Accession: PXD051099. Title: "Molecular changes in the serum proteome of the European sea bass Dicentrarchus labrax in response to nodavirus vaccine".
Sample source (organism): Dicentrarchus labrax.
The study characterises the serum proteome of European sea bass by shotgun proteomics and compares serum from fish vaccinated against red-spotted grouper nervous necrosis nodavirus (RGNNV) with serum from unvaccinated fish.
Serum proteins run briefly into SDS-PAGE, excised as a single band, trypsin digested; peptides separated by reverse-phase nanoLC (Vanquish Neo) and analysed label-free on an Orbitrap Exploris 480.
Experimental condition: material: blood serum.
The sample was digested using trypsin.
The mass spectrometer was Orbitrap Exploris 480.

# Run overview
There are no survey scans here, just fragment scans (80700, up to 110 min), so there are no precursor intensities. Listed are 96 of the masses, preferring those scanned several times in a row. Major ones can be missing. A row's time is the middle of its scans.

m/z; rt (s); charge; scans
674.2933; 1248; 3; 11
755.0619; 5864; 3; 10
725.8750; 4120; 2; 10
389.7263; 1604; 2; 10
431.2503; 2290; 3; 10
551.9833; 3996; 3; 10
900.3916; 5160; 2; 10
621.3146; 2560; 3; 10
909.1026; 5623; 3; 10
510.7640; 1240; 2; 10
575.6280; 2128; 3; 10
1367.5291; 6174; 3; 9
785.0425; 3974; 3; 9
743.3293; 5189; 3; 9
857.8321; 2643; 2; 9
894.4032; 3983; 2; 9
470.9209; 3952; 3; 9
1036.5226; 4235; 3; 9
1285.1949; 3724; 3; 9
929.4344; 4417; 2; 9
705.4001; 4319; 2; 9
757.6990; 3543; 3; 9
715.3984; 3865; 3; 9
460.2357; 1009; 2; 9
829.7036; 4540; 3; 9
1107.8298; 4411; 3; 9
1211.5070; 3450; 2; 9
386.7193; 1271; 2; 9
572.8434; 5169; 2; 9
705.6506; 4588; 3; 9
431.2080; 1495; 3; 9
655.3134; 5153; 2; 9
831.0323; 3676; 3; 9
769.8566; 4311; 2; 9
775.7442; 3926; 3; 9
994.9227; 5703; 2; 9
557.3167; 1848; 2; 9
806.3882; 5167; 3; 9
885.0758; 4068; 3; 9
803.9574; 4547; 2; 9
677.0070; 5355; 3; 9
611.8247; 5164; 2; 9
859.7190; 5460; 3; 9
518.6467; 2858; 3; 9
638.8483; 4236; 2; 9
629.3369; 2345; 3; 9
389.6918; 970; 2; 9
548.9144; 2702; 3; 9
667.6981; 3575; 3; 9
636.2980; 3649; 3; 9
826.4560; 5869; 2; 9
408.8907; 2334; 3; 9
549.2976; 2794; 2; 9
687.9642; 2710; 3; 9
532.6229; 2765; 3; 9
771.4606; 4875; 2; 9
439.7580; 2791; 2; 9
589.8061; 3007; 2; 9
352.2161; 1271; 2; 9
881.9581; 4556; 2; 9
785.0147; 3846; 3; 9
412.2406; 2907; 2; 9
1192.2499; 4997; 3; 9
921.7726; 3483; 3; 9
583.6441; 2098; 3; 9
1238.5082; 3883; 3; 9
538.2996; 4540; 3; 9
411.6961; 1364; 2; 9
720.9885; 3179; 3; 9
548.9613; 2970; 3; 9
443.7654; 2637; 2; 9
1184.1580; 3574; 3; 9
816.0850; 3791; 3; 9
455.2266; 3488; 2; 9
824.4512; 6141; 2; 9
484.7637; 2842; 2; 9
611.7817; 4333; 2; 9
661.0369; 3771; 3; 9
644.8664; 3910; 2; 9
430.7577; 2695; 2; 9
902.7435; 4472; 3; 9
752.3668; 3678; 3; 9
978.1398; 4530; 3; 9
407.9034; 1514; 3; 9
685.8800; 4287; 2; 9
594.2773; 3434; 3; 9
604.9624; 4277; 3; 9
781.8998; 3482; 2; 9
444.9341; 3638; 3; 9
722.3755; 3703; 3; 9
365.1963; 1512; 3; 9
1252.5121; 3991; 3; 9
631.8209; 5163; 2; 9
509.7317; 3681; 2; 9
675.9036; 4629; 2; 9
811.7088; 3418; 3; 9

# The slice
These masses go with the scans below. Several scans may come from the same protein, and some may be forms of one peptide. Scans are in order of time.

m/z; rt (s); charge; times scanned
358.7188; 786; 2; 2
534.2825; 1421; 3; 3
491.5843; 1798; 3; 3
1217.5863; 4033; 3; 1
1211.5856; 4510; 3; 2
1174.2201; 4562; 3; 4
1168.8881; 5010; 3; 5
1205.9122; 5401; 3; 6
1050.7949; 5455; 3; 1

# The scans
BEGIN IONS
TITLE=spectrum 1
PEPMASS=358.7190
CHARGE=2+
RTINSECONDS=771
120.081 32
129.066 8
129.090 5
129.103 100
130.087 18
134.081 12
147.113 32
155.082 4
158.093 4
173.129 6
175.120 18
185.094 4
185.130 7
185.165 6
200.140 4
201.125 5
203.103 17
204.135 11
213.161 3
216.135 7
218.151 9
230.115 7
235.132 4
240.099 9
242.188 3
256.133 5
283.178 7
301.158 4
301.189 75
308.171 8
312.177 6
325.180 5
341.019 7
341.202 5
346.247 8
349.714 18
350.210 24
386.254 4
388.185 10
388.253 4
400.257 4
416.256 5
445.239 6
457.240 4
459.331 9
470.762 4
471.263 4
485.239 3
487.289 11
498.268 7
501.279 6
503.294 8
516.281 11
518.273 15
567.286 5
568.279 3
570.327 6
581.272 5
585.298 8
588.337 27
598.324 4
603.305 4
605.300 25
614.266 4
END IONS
First choice: KTSVPGK (prob. 99%)
Peak labels:
129.103 → y1-H2O+
130.087 → y1-NH3+
147.113 → y1+
204.135 → y2+
283.178 → y3-H2O+
301.189 → y3+
349.714 → precursor-H2O++
350.210 → precursor-NH3++
400.257 → y4+
416.256 → b4+
487.289 → y5+
570.327 → b6+
588.337 → y6+

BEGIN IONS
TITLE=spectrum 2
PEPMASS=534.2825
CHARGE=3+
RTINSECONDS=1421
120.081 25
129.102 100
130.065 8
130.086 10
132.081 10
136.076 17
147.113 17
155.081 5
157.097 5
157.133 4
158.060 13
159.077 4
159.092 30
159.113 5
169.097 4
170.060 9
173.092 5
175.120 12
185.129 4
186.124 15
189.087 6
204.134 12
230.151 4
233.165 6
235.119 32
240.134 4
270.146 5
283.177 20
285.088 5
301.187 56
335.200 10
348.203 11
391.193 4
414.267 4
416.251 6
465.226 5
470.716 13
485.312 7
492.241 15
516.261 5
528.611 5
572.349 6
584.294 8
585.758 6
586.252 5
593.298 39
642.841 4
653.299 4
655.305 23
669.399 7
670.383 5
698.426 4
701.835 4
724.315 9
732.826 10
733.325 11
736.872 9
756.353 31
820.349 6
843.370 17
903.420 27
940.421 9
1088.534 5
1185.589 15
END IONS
Compared with scan 1, the neutral mass is about 884.40 Da heavier. The peaks in common include that scan's b4+. Shifted by that mass: that scan's y2+ to 1088.534 (y9+ here), y3+ to 1185.589 (y10+ here).
First choice: KTSVPGKFTYTSER (prob. 99%)
Peak labels:
120.081 → imm(F)
136.076 → imm(Y)
159.092 → b3++
175.120 → y1+
230.151 → b2+
283.177 → internal-PGK
391.193 → y3+
416.251 → b4+
492.241 → y4+
516.261 → y8++
528.611 → precursor-NH3+++
584.294 → y10-H2O++
593.298 → y10++
655.305 → y5+
698.426 → b7+
736.872 → y13++
756.353 → y6+
903.420 → y7+
1088.534 → y9+
1185.589 → y10+

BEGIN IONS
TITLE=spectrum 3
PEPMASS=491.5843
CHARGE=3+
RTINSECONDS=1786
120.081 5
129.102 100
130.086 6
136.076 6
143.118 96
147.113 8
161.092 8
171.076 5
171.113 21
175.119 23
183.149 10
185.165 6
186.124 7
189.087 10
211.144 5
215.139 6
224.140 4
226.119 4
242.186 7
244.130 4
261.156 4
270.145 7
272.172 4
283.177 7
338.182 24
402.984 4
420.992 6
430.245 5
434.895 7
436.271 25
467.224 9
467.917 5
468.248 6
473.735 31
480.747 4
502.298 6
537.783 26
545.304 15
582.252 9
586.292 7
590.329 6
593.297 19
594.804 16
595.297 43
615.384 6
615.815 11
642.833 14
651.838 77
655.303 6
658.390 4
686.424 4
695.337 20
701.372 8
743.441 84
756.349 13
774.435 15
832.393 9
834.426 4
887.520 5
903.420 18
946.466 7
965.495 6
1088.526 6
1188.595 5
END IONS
Compared with scan 2, this peptide measures about 128.09 Da lighter. Shared peaks include scan 2's y1+, y5+, y6+, y7+, y9+ and y10++.
First choice: TSVPGKFTYTSER (prob. 90%)
Peak labels:
120.081 → imm(F)
136.076 → imm(Y)
161.092 → a2+
171.076 → b2-H2O+
175.119 → y1+
189.087 → b2+
270.145 → b3-H2O+
593.297 → y10++
642.833 → y11++
655.303 → y5+
756.349 → y6+
903.420 → y7+
1088.526 → y9+

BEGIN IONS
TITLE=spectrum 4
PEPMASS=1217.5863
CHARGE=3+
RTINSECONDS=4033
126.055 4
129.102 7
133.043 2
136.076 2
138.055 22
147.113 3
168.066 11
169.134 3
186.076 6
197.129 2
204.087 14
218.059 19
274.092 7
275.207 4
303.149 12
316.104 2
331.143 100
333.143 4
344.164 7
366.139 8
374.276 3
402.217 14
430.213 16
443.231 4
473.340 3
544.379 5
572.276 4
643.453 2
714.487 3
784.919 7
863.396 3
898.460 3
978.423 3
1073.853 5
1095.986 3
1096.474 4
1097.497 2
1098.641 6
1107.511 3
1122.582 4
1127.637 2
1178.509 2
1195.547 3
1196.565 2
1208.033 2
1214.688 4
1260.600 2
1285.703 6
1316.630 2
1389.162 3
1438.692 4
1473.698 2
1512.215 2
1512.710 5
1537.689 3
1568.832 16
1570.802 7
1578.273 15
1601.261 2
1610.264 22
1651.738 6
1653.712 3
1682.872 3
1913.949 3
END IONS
First choice: C[Carbamidomethyl]GLVPVM[Oxidation]VEQYDEAKC[Carbamidomethyl]ANPGEASSYYAVAVVKK with an M+2 precursor (prob. 98%)
Peak labels:
129.102 → y1-H2O+
133.043 → a1+
136.076 → imm(Y)
147.113 → y1+
169.134 → internal-VP-CO
197.129 → internal-VP
218.059 → b2+
275.207 → y2+
303.149 → a3+
331.143 → b3+
344.164 → internal-PVM[Oxidation]
374.276 → y3+
402.217 → a4+
430.213 → b4+
443.231 → internal-VPVM[Oxidation]
473.340 → y4+
544.379 → y5+
572.276 → internal-PVM[Oxidation]VE
643.453 → y6+
714.487 → y7+
784.919 → y15++
1127.637 → y10+
1214.688 → y11+
1260.600 → y23++
1285.703 → y12+
1389.162 → y25++
1438.692 → y26++
1512.215 → y27++
1512.710 → y27++ 13C
1568.832 → y15+
1578.273 → y29-CH4SO++
1601.261 → y29-H2O++
1610.264 → y29++
1682.872 → y16+
1913.949 → y18+

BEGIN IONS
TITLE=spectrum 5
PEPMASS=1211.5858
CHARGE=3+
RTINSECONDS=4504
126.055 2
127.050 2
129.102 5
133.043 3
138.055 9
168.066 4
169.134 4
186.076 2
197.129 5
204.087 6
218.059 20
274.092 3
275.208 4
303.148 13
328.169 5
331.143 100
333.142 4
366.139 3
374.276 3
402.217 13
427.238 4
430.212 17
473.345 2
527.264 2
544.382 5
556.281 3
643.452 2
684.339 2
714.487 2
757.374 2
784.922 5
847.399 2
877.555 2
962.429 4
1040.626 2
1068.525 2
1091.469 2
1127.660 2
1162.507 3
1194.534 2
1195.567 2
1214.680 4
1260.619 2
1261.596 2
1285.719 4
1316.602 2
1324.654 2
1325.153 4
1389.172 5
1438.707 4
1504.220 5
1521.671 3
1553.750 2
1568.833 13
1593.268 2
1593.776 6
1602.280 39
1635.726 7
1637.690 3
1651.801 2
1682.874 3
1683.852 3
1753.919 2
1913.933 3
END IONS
First choice: C[Carbamidomethyl]GLVPVMVEQYDEAKC[Carbamidomethyl]ANPGEASSYYAVAVVKK (prob. 99%)
Peak labels:
129.102 → y1-H2O+
133.043 → a1+
169.134 → internal-VP-CO
197.129 → internal-VP
218.059 → b2+
275.208 → y2+
303.148 → a3+
328.169 → internal-PVM
331.143 → b3+
374.276 → y3+
402.217 → a4+
427.238 → internal-VPVM
430.212 → b4+
473.345 → y4+
527.264 → b5+
544.382 → y5+
556.281 → internal-PVMVE
643.452 → y6+
684.339 → internal-PVMVEQ
714.487 → y7+
757.374 → b7+
784.922 → y15++
877.555 → y8+
1040.626 → y9+
1127.660 → y10+
1214.680 → y11+
1260.619 → y23++
1285.719 → y12+
1324.654 → y24++
1325.153 → y24++ 13C
1389.172 → y25++
1438.707 → y26++
1504.220 → y27++
1553.750 → y28++
1568.833 → y15+
1593.268 → y29-H2O++
1593.776 → y29-NH3++
1602.280 → y29++
1651.801 → y30++
1682.874 → y16+
1753.919 → y17+
1913.933 → y18+

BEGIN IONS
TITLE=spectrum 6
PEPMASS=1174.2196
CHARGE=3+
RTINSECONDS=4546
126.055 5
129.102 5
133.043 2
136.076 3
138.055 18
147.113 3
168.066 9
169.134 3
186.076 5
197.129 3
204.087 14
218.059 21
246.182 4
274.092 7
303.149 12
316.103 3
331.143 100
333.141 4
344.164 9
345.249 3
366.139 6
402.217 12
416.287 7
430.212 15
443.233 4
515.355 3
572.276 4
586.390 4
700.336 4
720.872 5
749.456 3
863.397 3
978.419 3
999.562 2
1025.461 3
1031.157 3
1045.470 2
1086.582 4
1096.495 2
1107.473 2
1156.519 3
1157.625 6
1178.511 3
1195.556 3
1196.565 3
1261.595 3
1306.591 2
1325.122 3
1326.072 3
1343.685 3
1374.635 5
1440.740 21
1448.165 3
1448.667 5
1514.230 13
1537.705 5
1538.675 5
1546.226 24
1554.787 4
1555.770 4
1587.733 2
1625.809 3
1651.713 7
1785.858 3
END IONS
Against scan 5, this peptide measures about 112.10 Da lighter. Recurring here: that scan's b2+, b3+ and b4+. Shifted by that mass, divided by the ion's charge: scan 5's y27++ to 1448.165 (y26++ here), y29++ to 1546.226 (y28++ here).
First choice: C[Carbamidomethyl]GLVPVM[Oxidation]VEQYDEAKC[Carbamidomethyl]ANPGEASSYYAVAVVK (prob. 99%)
Peak labels:
129.102 → y1-H2O+
133.043 → a1+
136.076 → imm(Y)
147.113 → y1+
169.134 → internal-VP-CO
197.129 → internal-VP
218.059 → b2+
246.182 → y2+
303.149 → a3+
331.143 → b3+
344.164 → internal-PVM[Oxidation]
345.249 → y3+
402.217 → a4+
416.287 → y4+
430.212 → b4+
443.233 → internal-VPVM[Oxidation]
515.355 → y5+
572.276 → internal-PVM[Oxidation]VE
586.390 → y6+
700.336 → internal-PVM[Oxidation]VEQ
720.872 → y14++
749.456 → y7+
999.562 → y9+
1086.582 → y10+
1157.625 → y11+
1196.565 → y22++
1325.122 → y24++
1343.685 → y13+
1374.635 → y25++
1440.740 → y14+
1448.165 → y26++
1448.667 → y26++ 13C
1514.230 → y28-CH4SO++
1537.705 → y28-NH3++
1546.226 → y28++
1554.787 → y15+
1625.809 → y16+
1785.858 → y17+

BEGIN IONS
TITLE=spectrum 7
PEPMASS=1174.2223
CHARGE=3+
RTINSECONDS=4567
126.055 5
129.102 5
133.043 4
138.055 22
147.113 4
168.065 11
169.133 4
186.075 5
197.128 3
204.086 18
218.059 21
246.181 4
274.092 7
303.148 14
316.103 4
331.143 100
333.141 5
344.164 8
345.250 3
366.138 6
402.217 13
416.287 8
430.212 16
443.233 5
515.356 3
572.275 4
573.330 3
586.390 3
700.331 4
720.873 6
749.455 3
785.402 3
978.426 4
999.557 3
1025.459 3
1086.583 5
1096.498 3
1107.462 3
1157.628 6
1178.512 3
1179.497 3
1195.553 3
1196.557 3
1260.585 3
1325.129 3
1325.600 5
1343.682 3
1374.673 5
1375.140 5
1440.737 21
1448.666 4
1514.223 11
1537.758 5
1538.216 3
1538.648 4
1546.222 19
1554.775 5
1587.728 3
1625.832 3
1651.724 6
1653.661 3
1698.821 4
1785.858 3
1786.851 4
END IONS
The same precursor as scan 6 and at about the same time. The peaks in common include scan 6's y13+, y14+, y14++, y15+, y16+, y17+, y22++ and y28++.
First choice: C[Carbamidomethyl]GLVPVM[Oxidation]VEQYDEAKC[Carbamidomethyl]ANPGEASSYYAVAVVK (prob. 99%)
Peak labels:
129.102 → y1-H2O+
133.043 → a1+
147.113 → y1+
169.133 → internal-VP-CO
197.128 → internal-VP
218.059 → b2+
246.181 → y2+
303.148 → a3+
331.143 → b3+
344.164 → internal-PVM[Oxidation]
345.250 → y3+
402.217 → a4+
416.287 → y4+
430.212 → b4+
443.233 → internal-VPVM[Oxidation]
515.356 → y5+
572.275 → internal-PVM[Oxidation]VE
586.390 → y6+
700.331 → internal-PVM[Oxidation]VEQ
720.873 → y14++
749.455 → y7+
999.557 → y9+
1086.583 → y10+
1157.628 → y11+
1196.557 → y22++
1260.585 → y23++
1343.682 → y13+
1440.737 → y14+
1514.223 → y28-CH4SO++
1537.758 → y15-NH3+
1546.222 → y28++
1554.775 → y15+
1625.832 → y16+
1785.858 → y17+
1786.851 → y17+ 13C

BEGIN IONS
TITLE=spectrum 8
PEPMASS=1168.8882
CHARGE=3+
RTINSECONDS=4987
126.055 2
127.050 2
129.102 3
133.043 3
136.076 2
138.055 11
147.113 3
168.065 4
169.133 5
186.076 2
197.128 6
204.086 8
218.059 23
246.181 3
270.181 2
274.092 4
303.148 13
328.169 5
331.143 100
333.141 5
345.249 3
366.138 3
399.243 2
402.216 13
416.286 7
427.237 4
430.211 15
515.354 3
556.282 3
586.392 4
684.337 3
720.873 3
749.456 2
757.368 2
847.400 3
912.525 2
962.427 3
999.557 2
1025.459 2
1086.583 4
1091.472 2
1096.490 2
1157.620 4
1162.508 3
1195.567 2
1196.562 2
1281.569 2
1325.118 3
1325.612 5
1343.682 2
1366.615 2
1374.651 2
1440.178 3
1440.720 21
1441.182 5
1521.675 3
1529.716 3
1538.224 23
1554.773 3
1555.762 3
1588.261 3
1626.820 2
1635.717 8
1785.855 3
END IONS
Relative to scan 6, this peptide measures about 15.99 Da lighter. Shared peaks include that scan's y11+, y13+, y14++, y15+, y17+, y22++, y24++ and y25++. Shifted by that mass, divided by the ion's charge: that scan's y26++ to 1440.178, y28++ to 1538.224.
First choice: C[Carbamidomethyl]GLVPVMVEQYDEAKC[Carbamidomethyl]ANPGEASSYYAVAVVK (prob. 99%)
Peak labels:
129.102 → y1-H2O+
133.043 → a1+
136.076 → imm(Y)
147.113 → y1+
169.133 → internal-VP-CO
197.128 → internal-VP
218.059 → b2+
246.181 → y2+
270.181 → internal-GLV
303.148 → a3+
328.169 → internal-PVM
331.143 → b3+
345.249 → y3+
402.216 → a4+
416.286 → y4+
427.237 → internal-VPVM
430.211 → b4+
515.354 → y5+
556.282 → internal-PVMVE
586.392 → y6+
684.337 → internal-PVMVEQ
720.873 → y14++
749.456 → y7+
757.368 → b7+
912.525 → y8+
999.557 → y9+
1086.583 → y10+
1157.620 → y11+
1196.562 → y22++
1325.118 → y24++
1325.612 → y24++ 13C
1343.682 → y13+
1374.651 → y25++
1440.178 → y26++
1529.716 → y28-NH3++
1538.224 → y28++
1554.773 → y15+
1785.855 → y17+

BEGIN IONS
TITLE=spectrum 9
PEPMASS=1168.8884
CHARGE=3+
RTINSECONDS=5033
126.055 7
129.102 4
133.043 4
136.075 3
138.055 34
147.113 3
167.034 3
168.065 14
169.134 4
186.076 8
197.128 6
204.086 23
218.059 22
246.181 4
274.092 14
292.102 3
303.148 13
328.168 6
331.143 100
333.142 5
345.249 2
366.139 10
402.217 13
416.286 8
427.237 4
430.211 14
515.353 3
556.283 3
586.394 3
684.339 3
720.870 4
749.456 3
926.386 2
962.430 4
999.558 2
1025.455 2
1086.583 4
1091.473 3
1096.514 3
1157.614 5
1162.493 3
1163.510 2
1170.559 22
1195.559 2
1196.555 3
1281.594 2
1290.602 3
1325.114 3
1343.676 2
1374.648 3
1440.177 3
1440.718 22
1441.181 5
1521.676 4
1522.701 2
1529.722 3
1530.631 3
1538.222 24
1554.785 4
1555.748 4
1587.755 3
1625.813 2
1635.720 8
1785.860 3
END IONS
Same precursor as scan 8. Shared peaks include scan 8's y14++, y15+, y17+, y22++, y24++, y25++, y26++ and y28++.
First choice: C[Carbamidomethyl]GLVPVMVEQYDEAKC[Carbamidomethyl]ANPGEASSYYAVAVVK (prob. 99%)
Peak labels:
129.102 → y1-H2O+
133.043 → a1+
136.075 → imm(Y)
147.113 → y1+
169.134 → internal-VP-CO
197.128 → internal-VP
218.059 → b2+
246.181 → y2+
303.148 → a3+
328.168 → internal-PVM
331.143 → b3+
345.249 → y3+
402.217 → a4+
416.286 → y4+
427.237 → internal-VPVM
430.211 → b4+
515.353 → y5+
556.283 → internal-PVMVE
586.394 → y6+
684.339 → internal-PVMVEQ
720.870 → y14++
749.456 → y7+
999.558 → y9+
1086.583 → y10+
1096.514 → b10-NH3+
1157.614 → y11+
1196.555 → y22++
1325.114 → y24++
1343.676 → y13+
1374.648 → y25++
1440.177 → y26++
1440.718 → y14+
1529.722 → y28-NH3++
1538.222 → y28++
1554.785 → y15+
1587.755 → y29++
1625.813 → y16+
1785.860 → y17+

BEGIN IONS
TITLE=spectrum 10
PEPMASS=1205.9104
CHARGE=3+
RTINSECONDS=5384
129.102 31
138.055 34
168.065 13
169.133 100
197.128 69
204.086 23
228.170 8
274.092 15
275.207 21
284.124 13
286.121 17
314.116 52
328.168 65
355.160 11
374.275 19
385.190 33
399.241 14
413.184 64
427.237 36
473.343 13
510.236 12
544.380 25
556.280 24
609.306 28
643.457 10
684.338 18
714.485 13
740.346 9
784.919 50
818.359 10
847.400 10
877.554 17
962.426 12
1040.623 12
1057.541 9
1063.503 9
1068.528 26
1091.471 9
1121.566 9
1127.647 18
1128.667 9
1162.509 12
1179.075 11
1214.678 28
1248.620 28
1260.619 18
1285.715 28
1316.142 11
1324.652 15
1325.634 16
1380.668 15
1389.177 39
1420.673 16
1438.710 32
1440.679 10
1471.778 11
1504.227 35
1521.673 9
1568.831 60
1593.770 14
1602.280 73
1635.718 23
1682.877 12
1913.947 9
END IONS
Compared with scan 5, this peptide measures about 17.03 Da lighter. Shared peaks include scan 5's y16+, y18+, y23++, y24++, y25++, y26++, y27++ and y29++. Moved by the same mass: that scan's b3+ to 314.116, b4+ to 413.184, b5+ to 510.236, b7+ to 740.346.
First choice: C[Pyro-carbamidomethyl]GLVPVMVEQYDEAKC[Carbamidomethyl]ANPGEASSYYAVAVVKK (prob. 70%)
Peak labels:
129.102 → y1-H2O+
169.133 → internal-VP-CO
197.128 → internal-VP
228.170 → internal-VK
275.207 → y2+
284.124 → internal-PGE
286.121 → a3+
314.116 → b3+
328.168 → internal-PVM
355.160 → internal-PGEA
374.275 → y3+
385.190 → a4+
413.184 → b4+
427.237 → internal-VPVM
473.343 → y4+
510.236 → b5+
544.380 → y5+
556.280 → internal-PVMVE
609.306 → b6+
643.457 → y6+
684.338 → internal-PVMVEQ
714.485 → y7+
740.346 → b7+
784.919 → y15++
877.554 → y8+
1040.623 → y9+
1121.566 → y21++
1127.647 → y10+
1179.075 → y22++
1214.678 → y11+
1260.619 → y23++
1285.715 → y12+
1316.142 → y24-NH3++
1324.652 → y24++
1389.177 → y25++
1438.710 → y26++
1471.778 → y14+
1504.227 → y27++
1568.831 → y15+
1593.770 → y29-NH3++
1602.280 → y29++
1682.877 → y16+
1913.947 → y18+

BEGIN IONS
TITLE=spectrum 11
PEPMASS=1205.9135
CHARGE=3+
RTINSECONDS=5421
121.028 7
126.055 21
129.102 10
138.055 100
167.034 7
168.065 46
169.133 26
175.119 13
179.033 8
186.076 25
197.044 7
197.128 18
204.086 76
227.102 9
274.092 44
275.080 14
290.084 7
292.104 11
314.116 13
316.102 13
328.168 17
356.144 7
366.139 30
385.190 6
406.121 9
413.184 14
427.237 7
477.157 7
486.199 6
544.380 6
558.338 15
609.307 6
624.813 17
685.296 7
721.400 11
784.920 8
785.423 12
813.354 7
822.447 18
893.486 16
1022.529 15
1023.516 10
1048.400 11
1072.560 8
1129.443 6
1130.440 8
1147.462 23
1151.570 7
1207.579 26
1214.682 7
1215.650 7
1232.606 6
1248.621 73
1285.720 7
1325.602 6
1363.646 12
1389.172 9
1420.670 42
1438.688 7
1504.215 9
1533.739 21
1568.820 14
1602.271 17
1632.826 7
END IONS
First choice: C[Pyro-carbamidomethyl]GLVPVMVEQYDEAKC[Carbamidomethyl]ANPGEASSYYAVAVVKK (prob. 40%)
Peak labels:
129.102 → y1-H2O+
314.116 → b3+
385.190 → a4+
413.184 → b4+
544.380 → y5+
609.307 → b6+
784.920 → y15++
785.423 → y15++ 13C
1214.682 → y11+
1285.720 → y12+
1389.172 → y25++
1438.688 → y26++
1504.215 → y27++
1568.820 → y15+
1602.271 → y29++

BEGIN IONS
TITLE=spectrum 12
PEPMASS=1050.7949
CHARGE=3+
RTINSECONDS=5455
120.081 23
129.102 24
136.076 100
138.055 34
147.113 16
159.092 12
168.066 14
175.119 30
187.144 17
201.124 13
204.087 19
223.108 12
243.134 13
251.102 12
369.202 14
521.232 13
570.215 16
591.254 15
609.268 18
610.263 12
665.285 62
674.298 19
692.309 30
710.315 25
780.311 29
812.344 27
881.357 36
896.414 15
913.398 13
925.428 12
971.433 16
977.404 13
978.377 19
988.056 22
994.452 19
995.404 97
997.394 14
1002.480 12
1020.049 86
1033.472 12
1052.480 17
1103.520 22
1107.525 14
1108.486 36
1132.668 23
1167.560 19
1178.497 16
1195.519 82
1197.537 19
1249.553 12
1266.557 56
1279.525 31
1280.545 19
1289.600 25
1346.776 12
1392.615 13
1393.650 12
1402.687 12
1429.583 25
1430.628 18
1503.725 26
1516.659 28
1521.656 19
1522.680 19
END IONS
First choice: MGTATFTPNADGDLELSYASLNTDGSC[Carbamidomethyl]WR (prob. 99%)
Peak labels:
120.081 → imm(F)
136.076 → imm(Y)
159.092 → imm(W)
175.119 → y1+
201.124 → internal-LS
223.108 → internal-SY-CO
243.134 → internal-LE
251.102 → internal-SY
521.232 → y3+
570.215 → internal-PNADGD
609.268 → b6+
665.285 → y5+
692.309 → b7-H2O+
710.315 → b7+
780.311 → y6+
881.357 → y7+
978.377 → y8-NH3+
995.404 → y8+
1108.486 → y9+
1178.497 → y10-NH3+
1195.519 → y10+
1266.557 → y11+
1279.525 → b13+
1392.615 → b14+
1516.659 → y13+
1521.656 → b15+

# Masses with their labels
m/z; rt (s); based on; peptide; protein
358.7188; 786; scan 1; KTSVPGK; Zgc:153704 (A0A8P4GUE9)
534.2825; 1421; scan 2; KTSVPGKFTYTSER; Zgc:153704 (A0A8P4GUE9)
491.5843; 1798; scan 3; TSVPGKFTYTSER; Zgc:153704 (A0A8P4GUE9)
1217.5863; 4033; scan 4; C[Carbamidomethyl]GLVPVM[Oxidation]VEQYDEAKC[Carbamidomethyl]ANPGEASSYYAVAVVKK with an M+2 precursor; Serotransferrin (C3TVB1)
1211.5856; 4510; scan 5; C[Carbamidomethyl]GLVPVMVEQYDEAKC[Carbamidomethyl]ANPGEASSYYAVAVVKK; Serotransferrin (C3TVB1)
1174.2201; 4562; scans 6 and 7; C[Carbamidomethyl]GLVPVM[Oxidation]VEQYDEAKC[Carbamidomethyl]ANPGEASSYYAVAVVK; Serotransferrin (C3TVB1)
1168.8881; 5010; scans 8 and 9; C[Carbamidomethyl]GLVPVMVEQYDEAKC[Carbamidomethyl]ANPGEASSYYAVAVVK; Serotransferrin (C3TVB1)
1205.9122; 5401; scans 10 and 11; C[Pyro-carbamidomethyl]GLVPVMVEQYDEAKC[Carbamidomethyl]ANPGEASSYYAVAVVKK (uncertain); Serotransferrin (C3TVB1), if the peptide is right
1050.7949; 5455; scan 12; MGTATFTPNADGDLELSYASLNTDGSC[Carbamidomethyl]WR; Zgc:153704 (A0A8P4GUE9)

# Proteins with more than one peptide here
- Scans 1, 2, 3 and 12: 4 peptides of Zgc:153704 (A0A8P4GUE9). These scans cover residues 57-85 and 92-105 of its 182 residues.
- Scans 4, 5, 6, 7, 8 and 9: 2 peptides of Serotransferrin (C3TVB1). These scans cover residues 405-437 of its 691 residues. Scans 10 and 11 may belong here too.